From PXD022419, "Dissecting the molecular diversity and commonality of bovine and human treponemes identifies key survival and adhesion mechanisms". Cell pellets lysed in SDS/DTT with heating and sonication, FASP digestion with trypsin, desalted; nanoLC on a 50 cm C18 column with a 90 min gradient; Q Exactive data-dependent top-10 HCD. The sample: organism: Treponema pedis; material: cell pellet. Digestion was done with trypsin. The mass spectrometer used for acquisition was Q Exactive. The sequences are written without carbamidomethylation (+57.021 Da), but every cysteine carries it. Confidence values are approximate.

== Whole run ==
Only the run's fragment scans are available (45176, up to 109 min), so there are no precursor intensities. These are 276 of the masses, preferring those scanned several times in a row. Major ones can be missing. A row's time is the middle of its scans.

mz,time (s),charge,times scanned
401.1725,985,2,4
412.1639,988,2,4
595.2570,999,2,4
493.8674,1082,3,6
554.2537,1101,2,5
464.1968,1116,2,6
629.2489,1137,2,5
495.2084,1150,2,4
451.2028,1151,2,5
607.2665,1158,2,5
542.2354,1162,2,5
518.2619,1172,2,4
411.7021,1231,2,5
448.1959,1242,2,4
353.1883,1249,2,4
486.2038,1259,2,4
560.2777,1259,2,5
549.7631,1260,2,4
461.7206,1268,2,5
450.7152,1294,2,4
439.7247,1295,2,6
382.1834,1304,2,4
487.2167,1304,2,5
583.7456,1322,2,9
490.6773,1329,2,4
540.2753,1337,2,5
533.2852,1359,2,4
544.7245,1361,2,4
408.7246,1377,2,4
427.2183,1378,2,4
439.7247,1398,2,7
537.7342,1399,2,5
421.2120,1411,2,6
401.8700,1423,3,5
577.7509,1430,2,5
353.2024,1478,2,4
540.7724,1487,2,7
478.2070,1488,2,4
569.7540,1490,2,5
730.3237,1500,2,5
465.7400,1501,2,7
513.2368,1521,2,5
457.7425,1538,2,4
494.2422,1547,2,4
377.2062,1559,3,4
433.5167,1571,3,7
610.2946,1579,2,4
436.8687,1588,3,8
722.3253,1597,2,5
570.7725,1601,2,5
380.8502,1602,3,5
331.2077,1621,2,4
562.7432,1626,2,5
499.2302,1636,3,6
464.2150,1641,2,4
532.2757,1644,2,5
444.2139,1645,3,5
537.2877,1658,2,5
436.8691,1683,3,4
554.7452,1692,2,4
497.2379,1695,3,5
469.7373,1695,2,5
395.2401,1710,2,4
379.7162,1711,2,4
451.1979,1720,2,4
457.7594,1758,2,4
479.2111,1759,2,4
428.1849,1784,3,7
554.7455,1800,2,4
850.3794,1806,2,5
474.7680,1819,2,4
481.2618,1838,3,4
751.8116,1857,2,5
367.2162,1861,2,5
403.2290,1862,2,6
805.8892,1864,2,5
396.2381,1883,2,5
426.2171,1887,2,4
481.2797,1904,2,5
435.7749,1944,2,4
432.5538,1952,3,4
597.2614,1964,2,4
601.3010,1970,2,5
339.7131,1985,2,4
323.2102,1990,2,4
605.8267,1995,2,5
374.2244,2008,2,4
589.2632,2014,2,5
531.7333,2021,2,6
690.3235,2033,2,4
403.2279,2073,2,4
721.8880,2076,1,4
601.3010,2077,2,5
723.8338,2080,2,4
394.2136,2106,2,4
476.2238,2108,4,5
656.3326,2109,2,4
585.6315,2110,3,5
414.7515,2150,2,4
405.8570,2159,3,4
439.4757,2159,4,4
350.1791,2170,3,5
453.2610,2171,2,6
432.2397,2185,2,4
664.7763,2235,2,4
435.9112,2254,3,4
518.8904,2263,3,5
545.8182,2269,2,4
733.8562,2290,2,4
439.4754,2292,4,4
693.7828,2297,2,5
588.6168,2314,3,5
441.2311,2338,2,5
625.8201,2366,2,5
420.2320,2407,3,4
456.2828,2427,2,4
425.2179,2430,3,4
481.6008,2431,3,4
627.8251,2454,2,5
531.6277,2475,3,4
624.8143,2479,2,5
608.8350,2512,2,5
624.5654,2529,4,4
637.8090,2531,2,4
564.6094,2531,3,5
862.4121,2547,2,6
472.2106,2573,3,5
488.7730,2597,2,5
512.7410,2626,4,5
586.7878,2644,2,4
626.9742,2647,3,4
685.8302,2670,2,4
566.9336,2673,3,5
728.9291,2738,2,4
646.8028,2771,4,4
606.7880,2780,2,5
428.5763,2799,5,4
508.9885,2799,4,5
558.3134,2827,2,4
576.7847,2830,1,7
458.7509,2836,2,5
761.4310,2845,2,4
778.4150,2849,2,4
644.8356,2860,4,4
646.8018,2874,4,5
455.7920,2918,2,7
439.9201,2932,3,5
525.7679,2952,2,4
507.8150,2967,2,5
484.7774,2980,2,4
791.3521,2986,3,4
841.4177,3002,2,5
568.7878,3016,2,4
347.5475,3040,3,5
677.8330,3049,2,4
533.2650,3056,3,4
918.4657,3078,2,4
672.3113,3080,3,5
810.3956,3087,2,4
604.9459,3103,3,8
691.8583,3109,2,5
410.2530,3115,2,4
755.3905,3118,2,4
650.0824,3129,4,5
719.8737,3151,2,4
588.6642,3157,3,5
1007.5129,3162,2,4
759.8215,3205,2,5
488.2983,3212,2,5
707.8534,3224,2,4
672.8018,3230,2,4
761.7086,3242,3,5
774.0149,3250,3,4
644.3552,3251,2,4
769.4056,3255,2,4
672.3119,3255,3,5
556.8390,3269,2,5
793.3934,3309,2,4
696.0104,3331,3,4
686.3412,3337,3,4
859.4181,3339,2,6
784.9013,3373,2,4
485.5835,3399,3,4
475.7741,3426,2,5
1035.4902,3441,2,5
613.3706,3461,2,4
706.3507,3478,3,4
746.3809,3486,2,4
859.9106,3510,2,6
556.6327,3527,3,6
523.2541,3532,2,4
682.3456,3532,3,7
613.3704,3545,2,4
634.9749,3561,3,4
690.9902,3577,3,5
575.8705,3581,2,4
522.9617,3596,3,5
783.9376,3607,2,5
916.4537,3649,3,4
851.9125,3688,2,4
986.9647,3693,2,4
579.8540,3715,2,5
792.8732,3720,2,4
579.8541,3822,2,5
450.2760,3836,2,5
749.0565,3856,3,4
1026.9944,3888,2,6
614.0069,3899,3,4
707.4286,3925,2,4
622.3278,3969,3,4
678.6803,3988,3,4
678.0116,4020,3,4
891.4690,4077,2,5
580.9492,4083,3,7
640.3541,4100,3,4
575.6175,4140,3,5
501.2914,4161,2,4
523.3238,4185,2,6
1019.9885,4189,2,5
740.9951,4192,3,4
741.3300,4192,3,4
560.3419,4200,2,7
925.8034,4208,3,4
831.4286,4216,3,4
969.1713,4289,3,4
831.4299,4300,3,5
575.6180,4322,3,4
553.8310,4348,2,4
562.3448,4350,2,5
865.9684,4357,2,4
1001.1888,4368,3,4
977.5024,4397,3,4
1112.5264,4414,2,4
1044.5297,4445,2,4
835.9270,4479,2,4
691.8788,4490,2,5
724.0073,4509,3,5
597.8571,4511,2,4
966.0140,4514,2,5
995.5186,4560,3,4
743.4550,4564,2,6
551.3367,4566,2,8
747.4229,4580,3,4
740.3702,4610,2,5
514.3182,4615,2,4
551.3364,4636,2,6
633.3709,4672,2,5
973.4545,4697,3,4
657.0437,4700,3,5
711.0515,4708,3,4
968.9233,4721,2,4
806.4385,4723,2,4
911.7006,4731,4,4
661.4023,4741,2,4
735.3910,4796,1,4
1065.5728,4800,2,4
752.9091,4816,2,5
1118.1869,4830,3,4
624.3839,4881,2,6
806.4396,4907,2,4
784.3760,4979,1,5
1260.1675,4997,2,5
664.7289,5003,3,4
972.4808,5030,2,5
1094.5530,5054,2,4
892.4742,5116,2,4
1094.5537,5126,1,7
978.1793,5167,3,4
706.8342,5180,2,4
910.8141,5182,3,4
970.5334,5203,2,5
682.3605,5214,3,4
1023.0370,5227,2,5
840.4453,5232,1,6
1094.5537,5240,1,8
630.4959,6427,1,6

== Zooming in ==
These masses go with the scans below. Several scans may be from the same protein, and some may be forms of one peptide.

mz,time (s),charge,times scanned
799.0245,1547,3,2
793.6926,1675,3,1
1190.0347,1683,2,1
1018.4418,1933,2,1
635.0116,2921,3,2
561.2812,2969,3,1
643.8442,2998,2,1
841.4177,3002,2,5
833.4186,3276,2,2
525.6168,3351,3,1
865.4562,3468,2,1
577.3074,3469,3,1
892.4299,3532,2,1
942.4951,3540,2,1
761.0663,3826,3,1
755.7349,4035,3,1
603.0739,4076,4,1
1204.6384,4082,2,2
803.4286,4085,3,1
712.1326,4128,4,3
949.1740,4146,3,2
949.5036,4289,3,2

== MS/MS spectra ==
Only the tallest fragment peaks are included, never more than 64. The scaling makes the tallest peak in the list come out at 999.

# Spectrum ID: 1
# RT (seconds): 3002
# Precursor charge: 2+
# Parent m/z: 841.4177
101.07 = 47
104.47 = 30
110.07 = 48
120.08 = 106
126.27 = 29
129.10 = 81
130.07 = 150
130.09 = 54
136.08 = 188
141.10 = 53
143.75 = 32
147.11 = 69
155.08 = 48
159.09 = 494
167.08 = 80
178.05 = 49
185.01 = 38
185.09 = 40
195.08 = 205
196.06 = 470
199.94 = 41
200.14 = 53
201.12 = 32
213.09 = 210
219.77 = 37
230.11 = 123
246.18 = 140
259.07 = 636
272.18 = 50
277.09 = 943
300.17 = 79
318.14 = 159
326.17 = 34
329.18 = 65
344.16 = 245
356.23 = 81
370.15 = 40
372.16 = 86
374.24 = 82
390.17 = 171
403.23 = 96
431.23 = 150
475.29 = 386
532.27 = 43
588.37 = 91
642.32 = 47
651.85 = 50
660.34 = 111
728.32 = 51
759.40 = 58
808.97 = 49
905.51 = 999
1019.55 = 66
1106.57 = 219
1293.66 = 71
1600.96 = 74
Fragment assignments: {"147.11": "y1", "246.18": "y2", "374.24": "y3", "475.29": "y4", "588.37": "y5", "905.51": "y8", "1019.55": "y9", "277.09": "b2", "390.17": "b3", "129.10": "y1-H2O", "130.09": "y1-NH3", "356.23": "y3-H2O", "213.09": "b2-CH4SO", "259.07": "b2-H2O", "326.17": "b3-CH4SO", "372.16": "b3-H2O", "155.08": "internal PG", "230.11": "internal TQ", "272.18": "internal IW-CO", "300.17": "internal IW", "318.14": "internal PGY", "329.18": "internal TQV", "431.23": "internal PGYI", "660.34": "internal PGYITQ", "101.07": "imm. Q", "136.08": "imm. Y", "159.09": "imm. W"}
Proposed peptide: EM(+15.99)IWSNPGYITQVK
How sure: very high, 99%
Also possible: none in contention
Protein: Flagellar filament outer layer protein (flaA, S6A3W7, Treponema pedis)

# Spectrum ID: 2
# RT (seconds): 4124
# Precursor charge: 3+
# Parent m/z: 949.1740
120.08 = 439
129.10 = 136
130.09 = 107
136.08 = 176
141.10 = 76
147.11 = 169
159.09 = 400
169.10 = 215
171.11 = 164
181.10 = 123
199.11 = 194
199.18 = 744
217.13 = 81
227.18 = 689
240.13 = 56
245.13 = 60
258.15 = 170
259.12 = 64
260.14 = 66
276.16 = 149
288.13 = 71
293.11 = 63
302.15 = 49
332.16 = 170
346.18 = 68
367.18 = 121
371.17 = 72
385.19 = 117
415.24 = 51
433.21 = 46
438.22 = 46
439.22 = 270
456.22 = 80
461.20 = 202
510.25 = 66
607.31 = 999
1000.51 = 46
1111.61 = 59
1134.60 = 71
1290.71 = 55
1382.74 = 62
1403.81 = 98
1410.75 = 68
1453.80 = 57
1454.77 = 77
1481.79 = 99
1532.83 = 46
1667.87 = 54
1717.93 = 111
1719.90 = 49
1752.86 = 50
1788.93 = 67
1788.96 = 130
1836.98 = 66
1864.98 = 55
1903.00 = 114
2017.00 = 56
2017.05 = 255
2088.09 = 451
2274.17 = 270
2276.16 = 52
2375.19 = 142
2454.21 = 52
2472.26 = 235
Fragment assignments: {"147.11": "y1", "276.16": "y2", "439.22": "y3", "510.25": "y4", "607.31": "y5", "1134.60": "y10", "1290.71": "y11", "1403.81": "y12", "1532.83": "y13", "1717.93": "y15", "1788.96": "y16", "1903.00": "y17", "2017.05": "y18", "2088.09": "y19", "2274.17": "y20", "2375.19": "y21", "2472.26": "y22", "227.18": "b2", "129.10": "y1-H2O", "130.09": "y1-NH3", "258.15": "y2-H2O", "1000.51": "y18-NH3(2+)", "199.18": "a2", "141.10": "internal PA-CO", "169.10": "internal PA", "171.11": "internal PT-CO", "181.10": "internal PT-H2O", "199.11": "internal PT", "217.13": "internal FP-CO", "245.13": "internal FP", "260.14": "internal TW-CO", "288.13": "internal TW", "293.11": "internal YE", "302.15": "internal PGF", "332.16": "internal PAY", "346.18": "internal FPT", "367.18": "internal PTW-H2O", "371.17": "internal ANNA", "385.19": "internal PTW", "415.24": "internal PGFL", "456.22": "internal PTWA", "461.20": "internal PAYE", "120.08": "imm. F", "136.08": "imm. Y", "159.09": "imm. W"}
Proposed peptide: ILFPTWANNANAEIRPGFLIPAYEK
How sure: very high, 99%
Also possible: none in contention
Protein: Flagellar filament outer layer protein (flaA, S6A3W7, Treponema pedis)

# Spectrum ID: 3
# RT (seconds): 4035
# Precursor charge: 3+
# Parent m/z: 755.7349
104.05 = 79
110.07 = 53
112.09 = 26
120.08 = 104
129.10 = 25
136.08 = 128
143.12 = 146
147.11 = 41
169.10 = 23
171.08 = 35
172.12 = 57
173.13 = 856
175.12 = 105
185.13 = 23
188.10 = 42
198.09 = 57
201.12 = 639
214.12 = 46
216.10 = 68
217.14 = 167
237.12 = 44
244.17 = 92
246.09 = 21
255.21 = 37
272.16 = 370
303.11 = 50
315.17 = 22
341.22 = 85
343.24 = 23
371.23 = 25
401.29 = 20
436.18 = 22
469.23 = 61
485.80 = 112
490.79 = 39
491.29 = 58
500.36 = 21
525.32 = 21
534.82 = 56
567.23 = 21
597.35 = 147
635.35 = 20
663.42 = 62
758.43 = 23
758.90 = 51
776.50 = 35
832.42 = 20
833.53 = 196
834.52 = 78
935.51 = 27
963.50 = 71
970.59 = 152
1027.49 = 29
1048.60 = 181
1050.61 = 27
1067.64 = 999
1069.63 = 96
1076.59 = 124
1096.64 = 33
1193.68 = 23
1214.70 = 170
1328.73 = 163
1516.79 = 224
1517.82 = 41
Fragment assignments: {"175.12": "y1", "401.29": "y3", "500.36": "y4", "663.42": "y5", "776.50": "y6", "833.53": "y7", "970.59": "y8", "485.80": "y8(2+)", "1067.64": "y9", "1214.70": "y10", "1328.73": "y11", "1516.79": "y13", "758.90": "y13(2+)", "201.12": "b2", "272.16": "b3", "371.23": "b4", "1050.61": "y9-NH3", "173.13": "a2", "244.17": "a3", "343.24": "a4", "185.13": "internal IA", "188.10": "internal NT-CO", "198.09": "internal NT-H2O", "214.12": "internal VN", "216.10": "internal NT", "246.09": "internal MN", "303.11": "internal GMN", "315.17": "internal VNT", "436.18": "internal NTYG", "104.05": "imm. M", "110.07": "imm. H", "112.09": "imm. R-NH3", "120.08": "imm. F", "136.08": "imm. Y"}
Proposed peptide: SIAVNTYGMNFPHGLYVLIR
How sure: low, 50%
Also possible: SIAVNTYGMNFPHGLYVLLR (low, 50%)
Protein: Flagellar filament outer layer protein (flaA, S6A3W7, Treponema pedis)

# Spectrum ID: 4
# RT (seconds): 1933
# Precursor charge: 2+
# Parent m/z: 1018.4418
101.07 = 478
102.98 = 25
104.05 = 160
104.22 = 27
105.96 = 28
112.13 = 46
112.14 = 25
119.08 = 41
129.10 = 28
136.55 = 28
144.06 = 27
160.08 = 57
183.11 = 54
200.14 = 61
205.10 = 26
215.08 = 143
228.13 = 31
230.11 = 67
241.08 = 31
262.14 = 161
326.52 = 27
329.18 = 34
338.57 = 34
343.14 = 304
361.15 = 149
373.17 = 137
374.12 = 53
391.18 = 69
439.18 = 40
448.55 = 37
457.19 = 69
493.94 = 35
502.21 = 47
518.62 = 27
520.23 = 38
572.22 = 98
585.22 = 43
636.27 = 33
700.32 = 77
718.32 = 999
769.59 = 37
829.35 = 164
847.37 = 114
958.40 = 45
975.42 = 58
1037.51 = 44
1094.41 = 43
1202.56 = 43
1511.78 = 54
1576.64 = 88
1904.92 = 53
Fragment assignments: {"262.14": "y2", "391.18": "y3", "520.23": "y4", "718.32": "y6", "847.37": "y7", "975.42": "y8", "1202.56": "y10", "1576.64": "y14", "361.15": "b3", "129.10": "y1-H2O", "373.17": "y3-H2O", "502.21": "y4-H2O", "700.32": "y6-H2O", "829.35": "y7-H2O", "958.40": "y8-NH3", "215.08": "b2-H2O", "343.14": "b3-H2O", "205.10": "a2", "200.14": "internal QV-CO", "228.13": "internal QV", "230.11": "internal TQ", "329.18": "internal TQV", "457.19": "internal EPTE", "572.22": "internal PTEED", "101.07": "imm. Q", "104.05": "imm. M"}
Proposed peptide: MTQVDDSGNLQEPTEEDK
How sure: very high, 99%
Also possible: none in contention
Protein: Flagellar filament outer layer protein (flaA, S6A3W7, Treponema pedis)

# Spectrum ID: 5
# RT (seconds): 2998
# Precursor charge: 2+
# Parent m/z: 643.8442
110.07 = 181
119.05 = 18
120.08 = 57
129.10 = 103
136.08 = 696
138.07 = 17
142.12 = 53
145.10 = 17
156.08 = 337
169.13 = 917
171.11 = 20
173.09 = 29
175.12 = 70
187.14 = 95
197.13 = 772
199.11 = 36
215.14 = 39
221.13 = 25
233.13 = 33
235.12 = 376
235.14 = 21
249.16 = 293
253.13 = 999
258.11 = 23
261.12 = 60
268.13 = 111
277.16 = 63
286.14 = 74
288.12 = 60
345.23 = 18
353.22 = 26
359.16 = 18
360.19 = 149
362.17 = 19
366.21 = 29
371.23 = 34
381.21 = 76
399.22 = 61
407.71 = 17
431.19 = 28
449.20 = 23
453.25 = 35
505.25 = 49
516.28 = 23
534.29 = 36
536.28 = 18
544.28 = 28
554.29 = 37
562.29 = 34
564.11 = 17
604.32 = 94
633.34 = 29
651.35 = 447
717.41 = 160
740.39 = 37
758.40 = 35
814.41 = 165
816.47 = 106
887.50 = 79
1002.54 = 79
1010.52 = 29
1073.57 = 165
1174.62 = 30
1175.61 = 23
Fragment assignments: {"156.08": "y1", "253.13": "y2", "366.21": "y3", "453.25": "y4", "554.29": "y5", "651.35": "y6", "814.41": "y7", "407.71": "y7(2+)", "1010.52": "y9", "277.16": "b2", "138.07": "y1-H2O", "235.12": "y2-H2O", "536.28": "y5-H2O", "633.34": "y6-H2O", "249.16": "a2", "169.13": "internal PV-CO", "171.11": "internal PT-CO", "197.13": "internal PV", "199.11": "internal PT", "233.13": "internal YP-CO", "261.12": "internal YP", "268.13": "internal PTS-H2O", "286.14": "internal PTS", "360.19": "internal YPV", "362.17": "internal YPT", "399.22": "internal PTSL", "449.20": "internal YPTS", "110.07": "imm. H", "136.08": "imm. Y"}
Proposed peptide: LYPVYPTSLPH
How sure: very high, 99%
Also possible: none in contention
Protein: Flagellar filament outer layer protein (flaA, S6A3W7, Treponema pedis)

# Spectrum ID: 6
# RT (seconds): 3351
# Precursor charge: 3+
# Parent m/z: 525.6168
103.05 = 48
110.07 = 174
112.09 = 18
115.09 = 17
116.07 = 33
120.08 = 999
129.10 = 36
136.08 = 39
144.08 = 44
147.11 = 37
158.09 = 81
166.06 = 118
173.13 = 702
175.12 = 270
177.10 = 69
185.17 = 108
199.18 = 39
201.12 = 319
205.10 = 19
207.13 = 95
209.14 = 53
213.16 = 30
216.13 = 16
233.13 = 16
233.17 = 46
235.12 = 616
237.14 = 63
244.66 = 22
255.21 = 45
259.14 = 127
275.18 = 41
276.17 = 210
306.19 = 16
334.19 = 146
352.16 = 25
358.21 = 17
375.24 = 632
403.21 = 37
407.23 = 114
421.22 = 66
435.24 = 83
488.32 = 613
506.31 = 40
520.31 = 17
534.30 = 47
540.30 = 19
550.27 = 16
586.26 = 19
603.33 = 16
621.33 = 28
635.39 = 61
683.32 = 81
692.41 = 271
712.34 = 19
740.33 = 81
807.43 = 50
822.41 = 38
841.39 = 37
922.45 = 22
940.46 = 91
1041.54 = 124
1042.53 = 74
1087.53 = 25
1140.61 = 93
Fragment assignments: {"175.12": "y1", "276.17": "y2", "375.24": "y3", "488.32": "y4", "244.66": "y4(2+)", "635.39": "y5", "692.41": "y6", "807.43": "y7", "1041.54": "y9", "1140.61": "y10", "201.12": "b2", "435.24": "b4", "534.30": "b5", "621.33": "b6", "940.46": "b9", "1087.53": "b10", "158.09": "y1-NH3", "259.14": "y2-NH3", "358.21": "y3-NH3", "603.33": "b6-H2O", "922.45": "b9-H2O", "173.13": "a2", "506.31": "a5", "177.10": "internal GF-CO", "185.17": "internal LV-CO", "205.10": "internal GF", "207.13": "internal PH-CO", "209.14": "internal HV-CO", "213.16": "internal LV", "235.12": "internal PH", "237.14": "internal HV", "334.19": "internal PHV", "683.32": "internal PHVSFD", "110.07": "imm. H", "112.09": "imm. R-NH3", "120.08": "imm. F"}
Proposed peptide: SLPHVSFDGFLVTR
How sure: very high, 99%
Also possible: none in contention
Protein: Flagellar filament outer layer protein (flaA, S6A3W7, Treponema pedis)

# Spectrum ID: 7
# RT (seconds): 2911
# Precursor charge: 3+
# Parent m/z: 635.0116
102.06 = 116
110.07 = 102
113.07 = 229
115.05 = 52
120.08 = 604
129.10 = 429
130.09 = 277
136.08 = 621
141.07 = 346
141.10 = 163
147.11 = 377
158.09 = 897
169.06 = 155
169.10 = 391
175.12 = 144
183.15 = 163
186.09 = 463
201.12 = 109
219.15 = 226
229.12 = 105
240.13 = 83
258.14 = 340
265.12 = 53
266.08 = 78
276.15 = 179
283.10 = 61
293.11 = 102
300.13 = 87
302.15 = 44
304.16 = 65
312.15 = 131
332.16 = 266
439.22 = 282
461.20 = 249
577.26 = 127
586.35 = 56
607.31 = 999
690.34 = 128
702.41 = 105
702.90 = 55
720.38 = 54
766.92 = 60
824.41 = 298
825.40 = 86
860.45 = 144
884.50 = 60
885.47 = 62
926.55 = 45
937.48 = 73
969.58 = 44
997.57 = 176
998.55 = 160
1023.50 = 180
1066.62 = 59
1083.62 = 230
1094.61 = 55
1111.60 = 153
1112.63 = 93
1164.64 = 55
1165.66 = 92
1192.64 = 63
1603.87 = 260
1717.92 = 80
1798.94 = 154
Compared with scan 2, the neutral mass is about 942.49 Da lighter. The peaks in common include that scan's y1, y2, y3, y5 and y15.
Fragment assignments: {"147.11": "y1", "276.15": "y2", "439.22": "y3", "607.31": "y5", "304.16": "y5(2+)", "720.38": "y6", "702.41": "y12(2+)", "766.92": "y13(2+)", "1603.87": "y14", "1717.92": "y15", "186.09": "b2", "300.13": "b3", "129.10": "y1-H2O", "130.09": "y1-NH3", "258.14": "y2-H2O", "169.06": "b2-NH3", "283.10": "b3-NH3", "158.09": "a2", "141.10": "internal PA-CO", "169.10": "internal PA", "265.12": "internal YE-CO", "293.11": "internal YE", "302.15": "internal PGF", "332.16": "internal PAY", "461.20": "internal PAYE", "102.06": "imm. E", "120.08": "imm. F", "136.08": "imm. Y"}
Proposed peptide: NANAEIRPGFLIPAYEK
How sure: very high, 99%
Also possible: none in contention
Protein: Flagellar filament outer layer protein (flaA, S6A3W7, Treponema pedis)

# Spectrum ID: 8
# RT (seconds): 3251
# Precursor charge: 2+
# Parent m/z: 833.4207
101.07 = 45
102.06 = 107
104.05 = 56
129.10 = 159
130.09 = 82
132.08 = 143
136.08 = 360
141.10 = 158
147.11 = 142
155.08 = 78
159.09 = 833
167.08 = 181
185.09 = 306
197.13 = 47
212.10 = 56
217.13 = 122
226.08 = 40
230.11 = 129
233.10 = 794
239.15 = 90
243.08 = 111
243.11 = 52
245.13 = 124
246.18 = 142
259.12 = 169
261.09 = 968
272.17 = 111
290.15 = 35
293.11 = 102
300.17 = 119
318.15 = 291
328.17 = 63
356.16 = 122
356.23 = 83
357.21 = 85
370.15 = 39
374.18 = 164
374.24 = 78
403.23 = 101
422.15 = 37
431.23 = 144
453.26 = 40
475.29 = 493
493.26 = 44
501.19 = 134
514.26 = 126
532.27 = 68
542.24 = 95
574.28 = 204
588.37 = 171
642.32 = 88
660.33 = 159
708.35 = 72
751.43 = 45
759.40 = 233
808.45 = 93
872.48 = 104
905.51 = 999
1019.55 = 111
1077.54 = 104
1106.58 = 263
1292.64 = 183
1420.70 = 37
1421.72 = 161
Compared with scan 1, the neutral mass is about 15.99 Da lighter. Recurring here: that scan's y1, y2, y3, y4, y5, y8 and y9. Moved by the same mass: scan 1's b2 to 261.09, b3 to 374.18.
Fragment assignments: {"147.11": "y1", "246.18": "y2", "374.24": "y3", "475.29": "y4", "588.37": "y5", "751.43": "y6", "808.45": "y7", "905.51": "y8", "453.26": "y8(2+)", "1019.55": "y9", "1106.58": "y10", "1292.64": "y11", "261.09": "b2", "374.18": "b3", "129.10": "y1-H2O", "130.09": "y1-NH3", "356.23": "y3-H2O", "357.21": "y3-NH3", "243.08": "b2-H2O", "356.16": "b3-H2O", "542.24": "b4-H2O", "102.06": "a1", "233.10": "a2", "155.08": "internal PG", "212.10": "internal NP", "230.11": "internal TQ", "245.13": "internal MI", "272.17": "internal IW-CO", "300.17": "internal IW", "318.15": "internal PGY", "431.23": "internal PGYI", "532.27": "internal PGYIT", "660.33": "internal PGYITQ", "101.07": "imm. Q", "104.05": "imm. M", "136.08": "imm. Y", "159.09": "imm. W"}
Proposed peptide: EMIWSNPGYITQVK
How sure: very high, 99%
Also possible: none in contention
Protein: Flagellar filament outer layer protein (flaA, S6A3W7, Treponema pedis)

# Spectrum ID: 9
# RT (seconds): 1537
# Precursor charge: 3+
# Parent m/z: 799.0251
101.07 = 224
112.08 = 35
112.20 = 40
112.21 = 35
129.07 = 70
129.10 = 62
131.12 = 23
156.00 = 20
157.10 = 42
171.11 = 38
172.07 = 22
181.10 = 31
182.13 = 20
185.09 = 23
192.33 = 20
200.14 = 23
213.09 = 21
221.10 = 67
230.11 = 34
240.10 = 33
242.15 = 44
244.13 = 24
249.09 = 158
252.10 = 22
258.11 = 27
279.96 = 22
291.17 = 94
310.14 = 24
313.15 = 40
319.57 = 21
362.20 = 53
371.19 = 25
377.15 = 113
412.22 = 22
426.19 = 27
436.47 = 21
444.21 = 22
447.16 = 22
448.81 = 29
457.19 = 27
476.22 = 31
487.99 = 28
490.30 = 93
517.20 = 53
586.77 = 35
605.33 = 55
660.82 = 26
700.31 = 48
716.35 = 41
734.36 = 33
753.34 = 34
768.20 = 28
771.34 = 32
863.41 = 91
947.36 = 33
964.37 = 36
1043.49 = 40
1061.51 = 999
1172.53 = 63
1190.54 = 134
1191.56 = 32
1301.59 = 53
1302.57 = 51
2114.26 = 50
Fragment assignments: {"291.17": "y3", "362.20": "y4", "490.30": "y5", "605.33": "y6", "734.36": "y7", "863.41": "y8", "1061.51": "y10", "1190.54": "y11", "716.35": "y13(2+)", "249.09": "b2", "377.15": "b3", "476.22": "b4", "964.37": "b9", "129.10": "y1-H2O", "1043.49": "y10-H2O", "1172.53": "y11-H2O", "586.77": "y11-H2O(2+)", "1301.59": "y12-NH3", "185.09": "b2-CH4SO", "313.15": "b3-CH4SO", "412.22": "b4-CH4SO", "221.10": "a2", "172.07": "internal GN", "200.14": "internal KA", "230.11": "internal TQ", "240.10": "internal QE-H2O", "242.15": "internal LQ", "244.13": "internal DK", "258.11": "internal QE", "371.19": "internal LQE", "444.21": "internal TQVD", "101.07": "imm. Q"}
Proposed peptide: M(+15.99)TQVDDSGNLQEPTEEDKASGK
How sure: very high, 99%
Also possible: none in contention
Protein: Flagellar filament outer layer protein (flaA, S6A3W7, Treponema pedis)

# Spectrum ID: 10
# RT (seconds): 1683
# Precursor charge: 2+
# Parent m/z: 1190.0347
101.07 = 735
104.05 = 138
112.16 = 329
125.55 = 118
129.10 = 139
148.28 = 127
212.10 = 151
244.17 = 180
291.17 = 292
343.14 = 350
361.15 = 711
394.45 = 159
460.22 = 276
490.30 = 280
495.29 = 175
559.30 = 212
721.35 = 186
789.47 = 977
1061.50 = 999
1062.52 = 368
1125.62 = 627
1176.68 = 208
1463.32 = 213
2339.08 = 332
Compared with scan 9, this peptide measures about 16.00 Da lighter. The peaks in common include that scan's y3, y5 and y10. Moved by the same mass: scan 9's b3 to 361.15, b4 to 460.22.
Fragment assignments: {"291.17": "y3", "490.30": "y5", "1061.50": "y10", "361.15": "b3", "460.22": "b4", "129.10": "y1-H2O", "343.14": "b3-H2O", "101.07": "imm. Q", "104.05": "imm. M"}
Proposed peptide: MTQVDDSGNLQEPTEEDKASGK
How sure: low, 60%
Also possible: none in contention
Protein: Flagellar filament outer layer protein (flaA, S6A3W7, Treponema pedis), if the peptide is right

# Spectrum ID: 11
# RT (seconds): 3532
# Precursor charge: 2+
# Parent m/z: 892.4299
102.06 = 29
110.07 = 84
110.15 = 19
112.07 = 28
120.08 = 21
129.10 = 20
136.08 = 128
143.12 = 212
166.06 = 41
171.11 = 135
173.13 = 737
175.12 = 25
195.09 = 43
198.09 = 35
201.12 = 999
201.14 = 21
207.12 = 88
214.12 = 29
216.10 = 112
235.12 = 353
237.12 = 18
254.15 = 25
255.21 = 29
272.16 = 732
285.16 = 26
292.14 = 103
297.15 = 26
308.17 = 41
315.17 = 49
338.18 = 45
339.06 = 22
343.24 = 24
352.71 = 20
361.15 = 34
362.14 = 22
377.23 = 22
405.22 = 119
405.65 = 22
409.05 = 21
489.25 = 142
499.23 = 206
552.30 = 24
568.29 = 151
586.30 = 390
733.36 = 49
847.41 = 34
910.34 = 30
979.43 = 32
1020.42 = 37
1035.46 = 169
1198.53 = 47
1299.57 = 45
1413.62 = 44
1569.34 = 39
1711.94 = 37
Fragment assignments: {"489.25": "y4", "586.30": "y5", "733.36": "y6", "847.41": "y7", "1035.46": "y9", "1198.53": "y10", "1299.57": "y11", "1413.62": "y12", "201.12": "b2", "272.16": "b3", "254.15": "b3-H2O", "173.13": "a2", "143.12": "internal AV-CO", "171.11": "internal AV", "195.09": "internal HG", "198.09": "internal NT-H2O", "207.12": "internal PH-CO", "214.12": "internal VN", "216.10": "internal NT", "235.12": "internal PH", "285.16": "internal AVN", "292.14": "internal PHG", "297.15": "internal VNT-H2O", "308.17": "internal HGL", "315.17": "internal VNT", "405.22": "internal PHGL", "110.07": "imm. H", "120.08": "imm. F", "136.08": "imm. Y"}
Proposed peptide: SIAVNTYGMNFPHGLY
How sure: very high, 99%
Also possible: none in contention
Protein: Flagellar filament outer layer protein (flaA, S6A3W7, Treponema pedis)

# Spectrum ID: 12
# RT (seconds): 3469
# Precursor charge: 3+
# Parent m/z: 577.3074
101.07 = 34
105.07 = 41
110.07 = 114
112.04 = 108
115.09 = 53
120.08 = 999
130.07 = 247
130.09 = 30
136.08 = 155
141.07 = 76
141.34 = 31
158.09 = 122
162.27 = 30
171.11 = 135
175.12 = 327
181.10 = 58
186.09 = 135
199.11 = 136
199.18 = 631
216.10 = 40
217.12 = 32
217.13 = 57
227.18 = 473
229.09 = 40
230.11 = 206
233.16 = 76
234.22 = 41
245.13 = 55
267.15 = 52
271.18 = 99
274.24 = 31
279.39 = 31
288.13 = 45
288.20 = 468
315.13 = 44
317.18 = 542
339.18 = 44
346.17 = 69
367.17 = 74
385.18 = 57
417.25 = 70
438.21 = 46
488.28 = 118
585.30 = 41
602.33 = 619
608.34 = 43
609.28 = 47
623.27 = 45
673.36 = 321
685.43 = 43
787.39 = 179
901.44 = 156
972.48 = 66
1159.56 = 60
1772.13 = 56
Relative to scan 2, the neutral mass is about 1115.60 Da lighter. The peaks in common include that scan's b2. Shifted by that mass: scan 2's y12 to 288.20 (y2 here), y13 to 417.25 (y3 here), y15 to 602.33 (y5 here), y16 to 673.36 (y6 here), y17 to 787.39 (y7 here).
Fragment assignments: {"175.12": "y1", "288.20": "y2", "417.25": "y3", "488.28": "y4", "602.33": "y5", "673.36": "y6", "787.39": "y7", "901.44": "y8", "972.48": "y9", "227.18": "b2", "158.09": "y1-NH3", "271.18": "y2-NH3", "585.30": "y5-NH3", "199.18": "a2", "171.11": "internal PT-CO", "181.10": "internal PT-H2O", "186.09": "internal AN", "199.11": "internal PT", "217.13": "internal FP-CO", "229.09": "internal NN", "245.13": "internal FP", "288.13": "internal TW", "315.13": "internal NAE", "346.17": "internal FPT", "367.17": "internal PTW-H2O", "385.18": "internal PTW", "120.08": "imm. F"}
Proposed peptide: ILFPTWANNANAEIR
How sure: very high, 99%
Also possible: none in contention
Protein: Flagellar filament outer layer protein (flaA, S6A3W7, Treponema pedis)

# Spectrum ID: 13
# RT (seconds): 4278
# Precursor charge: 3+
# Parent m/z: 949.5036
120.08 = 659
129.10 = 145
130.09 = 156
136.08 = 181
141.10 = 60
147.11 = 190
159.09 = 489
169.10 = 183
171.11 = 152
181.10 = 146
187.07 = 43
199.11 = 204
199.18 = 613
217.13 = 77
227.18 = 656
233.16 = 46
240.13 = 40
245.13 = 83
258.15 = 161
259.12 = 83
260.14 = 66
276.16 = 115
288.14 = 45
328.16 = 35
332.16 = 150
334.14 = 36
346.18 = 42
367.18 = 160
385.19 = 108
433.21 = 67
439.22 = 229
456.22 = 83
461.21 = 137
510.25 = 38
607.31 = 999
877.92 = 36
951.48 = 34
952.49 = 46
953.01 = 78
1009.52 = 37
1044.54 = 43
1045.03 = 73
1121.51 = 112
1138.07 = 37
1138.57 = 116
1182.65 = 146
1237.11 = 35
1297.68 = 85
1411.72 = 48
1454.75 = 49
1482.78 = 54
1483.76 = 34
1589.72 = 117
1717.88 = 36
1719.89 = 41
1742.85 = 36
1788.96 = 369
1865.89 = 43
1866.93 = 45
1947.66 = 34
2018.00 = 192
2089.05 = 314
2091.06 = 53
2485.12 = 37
Relative to scan 2, the neutral mass is about 0.99 Da heavier. Shared peaks include scan 2's b2, y1, y2, y3, y4, y5 and y16. Moved by the same mass: scan 2's y18 to 2018.00, y19 to 2089.05.
Fragment assignments: {"147.11": "y1", "276.16": "y2", "439.22": "y3", "510.25": "y4", "607.31": "y5", "1717.88": "y15", "1788.96": "y16", "952.49": "y17(2+)", "2018.00": "y18", "1009.52": "y18(2+)", "2089.05": "y19", "1045.03": "y19(2+)", "1138.07": "y20(2+)", "1237.11": "y22(2+)", "227.18": "b2", "1866.93": "b17", "129.10": "y1-H2O", "130.09": "y1-NH3", "258.15": "y2-H2O", "259.12": "y2-NH3", "199.18": "a2", "141.10": "internal PA-CO", "169.10": "internal PA", "171.11": "internal PT-CO", "181.10": "internal PT-H2O", "187.07": "internal N(+0.98)A", "199.11": "internal PT", "217.13": "internal FP-CO", "245.13": "internal FP", "260.14": "internal TW-CO", "288.14": "internal TW", "328.16": "internal FPT-H2O", "332.16": "internal PAY", "346.18": "internal FPT", "367.18": "internal PTW-H2O", "385.19": "internal PTW", "456.22": "internal PTWA", "120.08": "imm. F", "136.08": "imm. Y", "159.09": "imm. W"}
Proposed peptide: ILFPTWANN(+0.98)ANAEIRPGFLIPAYEK
How sure: moderate, 65%
Also possible: ILFPTWANNAN(+0.98)AEIRPGFLIPAYEK (very low, 25%)
Protein: Flagellar filament outer layer protein (flaA, S6A3W7, Treponema pedis)

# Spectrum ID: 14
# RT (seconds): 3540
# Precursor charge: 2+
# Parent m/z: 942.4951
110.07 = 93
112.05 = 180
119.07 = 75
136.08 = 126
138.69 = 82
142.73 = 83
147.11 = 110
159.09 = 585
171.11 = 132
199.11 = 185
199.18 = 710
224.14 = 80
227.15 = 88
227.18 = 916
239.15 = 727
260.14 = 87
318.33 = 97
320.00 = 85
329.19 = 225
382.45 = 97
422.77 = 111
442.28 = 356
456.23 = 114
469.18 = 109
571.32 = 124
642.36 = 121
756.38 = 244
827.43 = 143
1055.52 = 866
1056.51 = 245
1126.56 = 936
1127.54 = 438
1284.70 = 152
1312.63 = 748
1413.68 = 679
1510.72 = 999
Relative to scan 12, the neutral mass is about 154.08 Da heavier. Recurring here: that scan's b2. Moved by the same mass: that scan's y1 to 329.19 (y3 here), y2 to 442.28 (y4 here), y3 to 571.32 (y5 here), y4 to 642.36 (y6 here), y6 to 827.43 (y8 here).
Fragment assignments: {"329.19": "y3", "442.28": "y4", "571.32": "y5", "642.36": "y6", "827.43": "y8", "1055.52": "y10", "1126.56": "y11", "1312.63": "y12", "1413.68": "y13", "1510.72": "y14", "227.18": "b2", "199.18": "a2", "171.11": "internal PT-CO", "199.11": "internal PT", "159.09": "imm. W"}
Proposed peptide: ILFPTWANNANAEIRPG
How sure: very high, 99%
Also possible: none in contention
Protein: Flagellar filament outer layer protein (flaA, S6A3W7, Treponema pedis)

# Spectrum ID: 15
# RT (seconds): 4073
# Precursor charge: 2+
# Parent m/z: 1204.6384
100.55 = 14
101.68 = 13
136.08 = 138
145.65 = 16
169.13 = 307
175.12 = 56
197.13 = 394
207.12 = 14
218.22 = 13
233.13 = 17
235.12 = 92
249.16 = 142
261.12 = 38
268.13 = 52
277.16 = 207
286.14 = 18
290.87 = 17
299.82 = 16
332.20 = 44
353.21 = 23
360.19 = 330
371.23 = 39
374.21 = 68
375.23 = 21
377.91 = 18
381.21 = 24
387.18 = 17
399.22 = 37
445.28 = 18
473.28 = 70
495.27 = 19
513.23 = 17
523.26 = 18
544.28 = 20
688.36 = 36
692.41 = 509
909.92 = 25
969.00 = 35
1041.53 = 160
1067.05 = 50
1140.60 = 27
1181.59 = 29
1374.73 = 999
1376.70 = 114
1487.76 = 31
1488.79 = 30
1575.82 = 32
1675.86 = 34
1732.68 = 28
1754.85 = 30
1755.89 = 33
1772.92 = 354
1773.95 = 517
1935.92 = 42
Compared with scan 6, this peptide measures about 833.43 Da heavier. The peaks in common include that scan's y1, y3, y6, y9 and y10.
Fragment assignments: {"175.12": "y1", "375.23": "y3", "692.41": "y6", "1041.53": "y9", "1140.60": "y10", "1374.73": "y12", "1675.86": "y15", "1772.92": "y16", "277.16": "b2", "374.21": "b3", "473.28": "b4", "1067.05": "b19(2+)", "1755.89": "b16-H2O", "249.16": "a2", "445.28": "a4", "169.13": "internal PV-CO", "197.13": "internal PV", "207.12": "internal PH-CO", "233.13": "internal YP-CO", "235.12": "internal PH", "261.12": "internal YP", "268.13": "internal PTS-H2O", "286.14": "internal PTS", "360.19": "internal YPV", "399.22": "internal PTSL", "523.26": "internal YPVY", "136.08": "imm. Y"}
Proposed peptide: LYPVYPTSLPHVSFDGFLVTR
How sure: very high, 99%
Also possible: none in contention
Protein: Flagellar filament outer layer protein (flaA, S6A3W7, Treponema pedis)

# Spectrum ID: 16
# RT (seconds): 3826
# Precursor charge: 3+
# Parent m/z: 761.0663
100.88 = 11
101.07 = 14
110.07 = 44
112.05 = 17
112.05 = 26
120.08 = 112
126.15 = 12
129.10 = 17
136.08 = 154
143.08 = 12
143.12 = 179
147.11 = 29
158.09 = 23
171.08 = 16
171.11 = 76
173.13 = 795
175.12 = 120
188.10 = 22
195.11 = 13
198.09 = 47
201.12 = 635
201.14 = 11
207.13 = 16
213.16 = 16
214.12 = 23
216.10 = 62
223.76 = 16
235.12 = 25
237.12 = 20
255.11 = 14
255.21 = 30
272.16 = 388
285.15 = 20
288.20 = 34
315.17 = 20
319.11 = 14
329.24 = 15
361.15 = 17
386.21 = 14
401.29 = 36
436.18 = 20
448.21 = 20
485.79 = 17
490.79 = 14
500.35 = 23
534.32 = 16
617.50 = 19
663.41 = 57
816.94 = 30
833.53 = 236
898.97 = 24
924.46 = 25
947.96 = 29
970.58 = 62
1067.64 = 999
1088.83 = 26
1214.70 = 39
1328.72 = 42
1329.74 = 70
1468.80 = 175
Fragment assignments: {"175.12": "y1", "288.20": "y2", "401.29": "y3", "500.35": "y4", "663.41": "y5", "833.53": "y7", "970.58": "y8", "485.79": "y8(2+)", "1067.64": "y9", "534.32": "y9(2+)", "1214.70": "y10", "898.97": "y15(2+)", "201.12": "b2", "272.16": "b3", "158.09": "y1-NH3", "1468.80": "y13-CH4SO", "173.13": "a2", "143.12": "internal AV-CO", "171.11": "internal AV", "188.10": "internal NT-CO", "198.09": "internal NT-H2O", "207.13": "internal PH-CO", "213.16": "internal VL", "214.12": "internal VN", "216.10": "internal NT", "235.12": "internal PH", "285.15": "internal AVN", "315.17": "internal VNT", "319.11": "internal GM(+15.99)N", "386.21": "internal AVNT", "436.18": "internal NTYG", "110.07": "imm. H", "120.08": "imm. F", "136.08": "imm. Y"}
Proposed peptide: SIAVNTYGM(+15.99)NFPHGLYVLIR
How sure: low, 50%
Also possible: SIAVNTYGM(+15.99)NFPHGLYVLLR (low, 50%)
Protein: Flagellar filament outer layer protein (flaA, S6A3W7, Treponema pedis)

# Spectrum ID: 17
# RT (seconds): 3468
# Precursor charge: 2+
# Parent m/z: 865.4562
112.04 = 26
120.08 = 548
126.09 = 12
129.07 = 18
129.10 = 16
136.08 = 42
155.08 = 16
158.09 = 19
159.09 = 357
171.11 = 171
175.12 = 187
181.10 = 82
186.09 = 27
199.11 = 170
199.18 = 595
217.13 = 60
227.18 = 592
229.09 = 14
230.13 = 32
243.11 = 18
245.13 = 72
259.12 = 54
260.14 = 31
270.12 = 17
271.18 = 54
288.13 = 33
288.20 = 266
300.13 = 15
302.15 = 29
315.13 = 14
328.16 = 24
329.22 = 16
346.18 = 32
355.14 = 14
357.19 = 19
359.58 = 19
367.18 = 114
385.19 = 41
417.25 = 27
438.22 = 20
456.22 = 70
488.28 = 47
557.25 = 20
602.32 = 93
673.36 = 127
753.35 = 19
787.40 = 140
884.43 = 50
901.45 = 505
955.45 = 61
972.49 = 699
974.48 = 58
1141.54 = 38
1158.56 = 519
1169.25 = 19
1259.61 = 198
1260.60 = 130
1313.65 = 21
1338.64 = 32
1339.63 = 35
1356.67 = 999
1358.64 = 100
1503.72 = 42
The same neutral mass as scan 12, at another charge and at about the same time. Shared peaks include that scan's y2, y3, y4, y5, y6, y7, y8 and y9.
Fragment assignments: {"175.12": "y1", "288.20": "y2", "417.25": "y3", "488.28": "y4", "602.32": "y5", "673.36": "y6", "787.40": "y7", "901.45": "y8", "972.49": "y9", "1158.56": "y10", "1259.61": "y11", "1356.67": "y12", "1503.72": "y13", "227.18": "b2", "158.09": "y1-NH3", "271.18": "y2-NH3", "884.43": "y8-NH3", "955.45": "y9-NH3", "1141.54": "y10-NH3", "1339.63": "y12-NH3", "199.18": "a2", "171.11": "internal PT-CO", "181.10": "internal PT-H2O", "186.09": "internal AN", "199.11": "internal PT", "217.13": "internal FP-CO", "229.09": "internal NN", "245.13": "internal FP", "260.14": "internal TW-CO", "270.12": "internal TW-H2O", "288.13": "internal TW", "300.13": "internal ANN", "315.13": "internal NAE", "328.16": "internal FPT-H2O", "346.18": "internal FPT", "367.18": "internal PTW-H2O", "385.19": "internal PTW", "456.22": "internal PTWA", "120.08": "imm. F", "159.09": "imm. W"}
Proposed peptide: ILFPTWANNANAEIR
How sure: very high, 99%
Also possible: none in contention
Protein: Flagellar filament outer layer protein (flaA, S6A3W7, Treponema pedis)

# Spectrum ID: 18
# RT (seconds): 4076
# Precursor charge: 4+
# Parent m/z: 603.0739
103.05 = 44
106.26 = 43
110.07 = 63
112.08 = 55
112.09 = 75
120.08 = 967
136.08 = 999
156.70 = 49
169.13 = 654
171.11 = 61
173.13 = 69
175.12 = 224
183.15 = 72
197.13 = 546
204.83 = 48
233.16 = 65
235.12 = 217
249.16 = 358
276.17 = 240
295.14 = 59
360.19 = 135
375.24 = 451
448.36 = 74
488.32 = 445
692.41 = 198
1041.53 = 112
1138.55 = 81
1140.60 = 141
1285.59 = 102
Fragment assignments: {"175.12": "y1", "276.17": "y2", "375.24": "y3", "488.32": "y4", "692.41": "y6", "1041.53": "y9", "1140.60": "y10", "249.16": "a2", "169.13": "internal PV-CO", "197.13": "internal PV", "235.12": "internal PH", "360.19": "internal YPV", "110.07": "imm. H", "120.08": "imm. F", "136.08": "imm. Y"}
Proposed peptide: LYPVYPTSLPHVSFDGFLVTR with an M+1 precursor
How sure: high, 90%
Also possible: none in contention
Protein: Flagellar filament outer layer protein (flaA, S6A3W7, Treponema pedis)

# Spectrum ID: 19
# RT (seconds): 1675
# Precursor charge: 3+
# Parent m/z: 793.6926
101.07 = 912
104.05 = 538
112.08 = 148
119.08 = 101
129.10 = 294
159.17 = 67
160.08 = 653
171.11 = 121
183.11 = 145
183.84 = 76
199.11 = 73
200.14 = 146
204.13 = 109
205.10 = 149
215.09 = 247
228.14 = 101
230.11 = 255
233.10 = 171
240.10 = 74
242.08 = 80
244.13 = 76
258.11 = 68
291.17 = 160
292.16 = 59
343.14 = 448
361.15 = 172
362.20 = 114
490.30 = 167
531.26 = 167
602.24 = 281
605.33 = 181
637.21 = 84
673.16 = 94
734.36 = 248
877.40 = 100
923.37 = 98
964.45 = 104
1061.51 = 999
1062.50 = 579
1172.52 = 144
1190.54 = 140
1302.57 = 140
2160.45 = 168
Relative to scan 9, this peptide measures about 16.00 Da lighter. The peaks in common include scan 9's y3, y4, y5, y6, y7, y10 and y11. Shifted by that mass: that scan's b2 to 233.10, b3 to 361.15.
Fragment assignments: {"204.13": "y2", "291.17": "y3", "362.20": "y4", "490.30": "y5", "605.33": "y6", "734.36": "y7", "964.45": "y9", "1061.51": "y10", "531.26": "y10(2+)", "1190.54": "y11", "233.10": "b2", "361.15": "b3", "129.10": "y1-H2O", "1172.52": "y11-H2O", "215.09": "b2-H2O", "343.14": "b3-H2O", "205.10": "a2", "171.11": "internal PT-CO", "199.11": "internal PT", "200.14": "internal KA", "228.14": "internal QV", "230.11": "internal TQ", "240.10": "internal QE-H2O", "244.13": "internal DK", "258.11": "internal QE", "101.07": "imm. Q", "104.05": "imm. M"}
Proposed peptide: MTQVDDSGNLQEPTEEDKASGK
How sure: very high, 99%
Also possible: none in contention
Protein: Flagellar filament outer layer protein (flaA, S6A3W7, Treponema pedis)

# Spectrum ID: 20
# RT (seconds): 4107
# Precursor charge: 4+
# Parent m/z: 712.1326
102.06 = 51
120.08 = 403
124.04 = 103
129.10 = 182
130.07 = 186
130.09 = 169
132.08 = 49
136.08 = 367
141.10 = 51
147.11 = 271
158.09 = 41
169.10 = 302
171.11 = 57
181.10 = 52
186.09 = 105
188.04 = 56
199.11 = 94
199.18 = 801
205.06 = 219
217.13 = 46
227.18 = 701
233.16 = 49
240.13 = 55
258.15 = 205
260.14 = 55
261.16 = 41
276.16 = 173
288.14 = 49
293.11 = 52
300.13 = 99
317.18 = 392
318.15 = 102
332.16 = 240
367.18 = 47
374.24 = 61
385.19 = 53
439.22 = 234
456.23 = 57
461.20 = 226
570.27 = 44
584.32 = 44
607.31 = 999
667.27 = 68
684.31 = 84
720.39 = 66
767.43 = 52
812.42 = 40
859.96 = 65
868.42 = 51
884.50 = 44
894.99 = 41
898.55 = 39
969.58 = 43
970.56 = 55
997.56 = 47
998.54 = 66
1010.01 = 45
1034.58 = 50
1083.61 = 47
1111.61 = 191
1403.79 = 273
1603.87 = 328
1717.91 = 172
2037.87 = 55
Same neutral mass as scan 2, in a different charge state and at about the same time. Recurring here: scan 2's b2, y1, y2, y3, y5, y12 and y15.
Fragment assignments: {"147.11": "y1", "276.16": "y2", "439.22": "y3", "607.31": "y5", "720.39": "y6", "1403.79": "y12", "1603.87": "y14", "1717.91": "y15", "894.99": "y16(2+)", "227.18": "b2", "374.24": "b3", "129.10": "y1-H2O", "130.09": "y1-NH3", "258.15": "y2-H2O", "199.18": "a2", "141.10": "internal PA-CO", "158.09": "internal AN-CO", "169.10": "internal PA", "171.11": "internal PT-CO", "181.10": "internal PT-H2O", "186.09": "internal AN", "199.11": "internal PT", "233.16": "internal LF-CO", "260.14": "internal TW-CO", "261.16": "internal LF", "288.14": "internal TW", "293.11": "internal YE", "300.13": "internal ANN", "332.16": "internal PAY", "367.18": "internal PTW-H2O", "385.19": "internal PTW", "456.23": "internal PTWA", "461.20": "internal PAYE", "570.27": "internal PTWAN", "684.31": "internal PTWANN", "102.06": "imm. E", "120.08": "imm. F", "136.08": "imm. Y"}
Proposed peptide: ILFPTWANNANAEIRPGFLIPAYEK
How sure: high, 90%
Also possible: none in contention
Protein: Flagellar filament outer layer protein (flaA, S6A3W7, Treponema pedis)

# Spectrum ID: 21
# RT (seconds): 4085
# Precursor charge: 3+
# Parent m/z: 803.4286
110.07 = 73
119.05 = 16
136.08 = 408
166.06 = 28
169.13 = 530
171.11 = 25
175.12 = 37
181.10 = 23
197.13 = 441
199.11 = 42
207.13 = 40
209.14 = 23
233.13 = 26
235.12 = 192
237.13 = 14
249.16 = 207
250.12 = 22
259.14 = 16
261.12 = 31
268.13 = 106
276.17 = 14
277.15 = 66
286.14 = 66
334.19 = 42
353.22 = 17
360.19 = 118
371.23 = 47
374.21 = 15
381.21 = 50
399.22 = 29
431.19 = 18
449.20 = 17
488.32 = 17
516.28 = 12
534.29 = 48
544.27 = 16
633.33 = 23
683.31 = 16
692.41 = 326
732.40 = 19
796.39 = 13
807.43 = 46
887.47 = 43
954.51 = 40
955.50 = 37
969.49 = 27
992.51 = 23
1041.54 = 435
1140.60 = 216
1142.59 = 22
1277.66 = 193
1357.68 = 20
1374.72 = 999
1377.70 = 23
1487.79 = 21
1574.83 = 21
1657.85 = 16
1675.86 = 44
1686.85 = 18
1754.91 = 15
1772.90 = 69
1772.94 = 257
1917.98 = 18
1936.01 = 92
The same neutral mass as scan 15, at another charge and at about the same time. Recurring here: that scan's b3, y1, y6, y9, y10, y12, y15 and y16.
Fragment assignments: {"175.12": "y1", "276.17": "y2", "488.32": "y4", "692.41": "y6", "807.43": "y7", "954.51": "y8", "1041.54": "y9", "1140.60": "y10", "1277.66": "y11", "1374.72": "y12", "1487.79": "y13", "1574.83": "y14", "1675.86": "y15", "1772.94": "y16", "1936.01": "y17", "277.15": "b2", "374.21": "b3", "1357.68": "y12-NH3", "1754.91": "y16-H2O", "1917.98": "y17-H2O", "259.14": "b2-H2O", "249.16": "a2", "169.13": "internal PV-CO", "171.11": "internal PT-CO", "181.10": "internal PT-H2O", "197.13": "internal PV", "199.11": "internal PT", "207.13": "internal PH-CO", "209.14": "internal HV-CO", "233.13": "internal YP-CO", "235.12": "internal PH", "237.13": "internal HV", "261.12": "internal YP", "268.13": "internal PTS-H2O", "286.14": "internal PTS", "334.19": "internal PHV", "360.19": "internal YPV", "399.22": "internal PTSL", "449.20": "internal YPTS", "633.33": "internal PTSLPH", "110.07": "imm. H", "136.08": "imm. Y"}
Proposed peptide: LYPVYPTSLPHVSFDGFLVTR
How sure: very high, 99%
Also possible: none in contention
Protein: Flagellar filament outer layer protein (flaA, S6A3W7, Treponema pedis)

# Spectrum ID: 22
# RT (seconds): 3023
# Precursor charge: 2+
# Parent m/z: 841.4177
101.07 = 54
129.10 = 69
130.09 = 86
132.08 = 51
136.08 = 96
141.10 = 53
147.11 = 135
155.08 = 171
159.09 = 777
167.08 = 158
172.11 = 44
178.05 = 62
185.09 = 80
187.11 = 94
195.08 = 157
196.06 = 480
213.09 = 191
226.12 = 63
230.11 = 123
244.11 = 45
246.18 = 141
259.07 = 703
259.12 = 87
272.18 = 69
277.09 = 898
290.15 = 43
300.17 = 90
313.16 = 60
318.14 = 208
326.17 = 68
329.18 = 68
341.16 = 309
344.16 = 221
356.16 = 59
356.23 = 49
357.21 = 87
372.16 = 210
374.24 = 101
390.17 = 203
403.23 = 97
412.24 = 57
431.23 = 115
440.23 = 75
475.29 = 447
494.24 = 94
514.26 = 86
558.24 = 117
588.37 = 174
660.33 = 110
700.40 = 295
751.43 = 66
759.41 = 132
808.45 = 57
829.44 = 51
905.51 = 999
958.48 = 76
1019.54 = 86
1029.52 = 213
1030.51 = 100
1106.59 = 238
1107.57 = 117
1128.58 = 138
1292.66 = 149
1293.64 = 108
Same precursor as scan 1 and at about the same time. Shared peaks include that scan's b2, b3, y1, y2, y3, y4, y5 and y8.
Fragment assignments: {"147.11": "y1", "246.18": "y2", "374.24": "y3", "475.29": "y4", "588.37": "y5", "751.43": "y6", "905.51": "y8", "1106.59": "y10", "1292.66": "y11", "277.09": "b2", "390.17": "b3", "129.10": "y1-H2O", "130.09": "y1-NH3", "356.23": "y3-H2O", "357.21": "y3-NH3", "213.09": "b2-CH4SO", "259.07": "b2-H2O", "326.17": "b3-CH4SO", "372.16": "b3-H2O", "558.24": "b4-H2O", "155.08": "internal PG", "230.11": "internal TQ", "272.18": "internal IW-CO", "300.17": "internal IW", "318.14": "internal PGY", "329.18": "internal TQV", "356.16": "internal SNPG", "431.23": "internal PGYI", "660.33": "internal PGYITQ", "101.07": "imm. Q", "136.08": "imm. Y", "159.09": "imm. W"}
Proposed peptide: EM(+15.99)IWSNPGYITQVK
How sure: very high, 99%
Also possible: none in contention
Protein: Flagellar filament outer layer protein (flaA, S6A3W7, Treponema pedis)

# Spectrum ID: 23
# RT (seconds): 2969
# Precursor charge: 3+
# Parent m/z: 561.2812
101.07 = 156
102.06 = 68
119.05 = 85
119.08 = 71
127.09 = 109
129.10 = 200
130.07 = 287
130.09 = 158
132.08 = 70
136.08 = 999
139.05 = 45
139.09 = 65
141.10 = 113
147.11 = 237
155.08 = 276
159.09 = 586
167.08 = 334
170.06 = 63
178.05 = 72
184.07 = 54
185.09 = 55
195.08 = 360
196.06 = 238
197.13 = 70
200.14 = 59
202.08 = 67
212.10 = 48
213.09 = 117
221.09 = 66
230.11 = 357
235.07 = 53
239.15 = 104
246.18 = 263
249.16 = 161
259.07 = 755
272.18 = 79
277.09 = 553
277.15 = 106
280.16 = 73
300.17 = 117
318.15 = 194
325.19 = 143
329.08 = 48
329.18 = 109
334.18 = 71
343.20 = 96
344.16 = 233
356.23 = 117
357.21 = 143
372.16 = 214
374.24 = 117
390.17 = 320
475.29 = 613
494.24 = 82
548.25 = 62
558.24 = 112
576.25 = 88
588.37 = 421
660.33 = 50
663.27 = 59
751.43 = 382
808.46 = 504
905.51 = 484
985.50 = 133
The same neutral mass as scan 1, in a different charge state. Recurring here: scan 1's b2, b3, y1, y2, y3, y4, y5 and y8.
Fragment assignments: {"147.11": "y1", "246.18": "y2", "374.24": "y3", "475.29": "y4", "588.37": "y5", "751.43": "y6", "808.46": "y7", "905.51": "y8", "277.09": "b2", "390.17": "b3", "576.25": "b4", "663.27": "b5", "129.10": "y1-H2O", "130.09": "y1-NH3", "356.23": "y3-H2O", "357.21": "y3-NH3", "213.09": "b2-CH4SO", "259.07": "b2-H2O", "372.16": "b3-H2O", "558.24": "b4-H2O", "102.06": "a1", "548.25": "a4", "127.09": "internal PG-CO", "155.08": "internal PG", "184.07": "internal SN-H2O", "202.08": "internal SN", "212.10": "internal NP", "221.09": "internal GY", "230.11": "internal TQ", "249.16": "internal YI-CO", "272.18": "internal IW-CO", "277.15": "internal YI", "300.17": "internal IW", "318.15": "internal PGY", "325.19": "internal ITQ-H2O", "329.18": "internal TQV", "334.18": "internal GYI", "343.20": "internal ITQ", "660.33": "internal PGYITQ", "101.07": "imm. Q", "136.08": "imm. Y", "159.09": "imm. W"}
Proposed peptide: EM(+15.99)IWSNPGYITQVK
How sure: very high, 99%
Also possible: none in contention
Protein: Flagellar filament outer layer protein (flaA, S6A3W7, Treponema pedis)

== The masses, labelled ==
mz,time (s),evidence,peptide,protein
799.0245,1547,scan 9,M(+15.99)TQVDDSGNLQEPTEEDKASGK,flaA
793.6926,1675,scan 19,MTQVDDSGNLQEPTEEDKASGK,flaA
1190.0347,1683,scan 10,MTQVDDSGNLQEPTEEDKASGK (uncertain),"flaA, if the peptide is right"
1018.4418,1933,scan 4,MTQVDDSGNLQEPTEEDK,flaA
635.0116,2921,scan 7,NANAEIRPGFLIPAYEK,flaA
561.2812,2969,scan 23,EM(+15.99)IWSNPGYITQVK,flaA
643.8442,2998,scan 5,LYPVYPTSLPH,flaA
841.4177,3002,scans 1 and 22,EM(+15.99)IWSNPGYITQVK,flaA
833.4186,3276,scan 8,EMIWSNPGYITQVK,flaA
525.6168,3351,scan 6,SLPHVSFDGFLVTR,flaA
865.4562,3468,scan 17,ILFPTWANNANAEIR,flaA
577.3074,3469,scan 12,ILFPTWANNANAEIR,flaA
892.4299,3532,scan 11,SIAVNTYGMNFPHGLY,flaA
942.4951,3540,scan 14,ILFPTWANNANAEIRPG,flaA
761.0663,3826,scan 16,SIAVNTYGM(+15.99)NFPHGLYVLIR (I or L uncertain),flaA
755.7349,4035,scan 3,SIAVNTYGMNFPHGLYVLIR (I or L uncertain),flaA
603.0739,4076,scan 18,LYPVYPTSLPHVSFDGFLVTR with an M+1 precursor,flaA
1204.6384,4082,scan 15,LYPVYPTSLPHVSFDGFLVTR,flaA
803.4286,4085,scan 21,LYPVYPTSLPHVSFDGFLVTR,flaA
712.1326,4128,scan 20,ILFPTWANNANAEIRPGFLIPAYEK,flaA
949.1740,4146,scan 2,ILFPTWANNANAEIRPGFLIPAYEK,flaA
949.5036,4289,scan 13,ILFPTWANN(+0.98)ANAEIRPGFLIPAYEK (site uncertain),flaA

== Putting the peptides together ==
- Scans 1, 2, 3, 4, 5, 6, 7, 8, 9, 11, 12, 13, 14, 15, 16, 17, 18, 19, 20, 21, 22 and 23: 12 peptides of Flagellar filament outer layer protein (flaA, S6A3W7, Treponema pedis). These scans cover residues 120-166, 184-203, 224-237 and 243-263 of its 359 residues. Scan 10 may belong here too.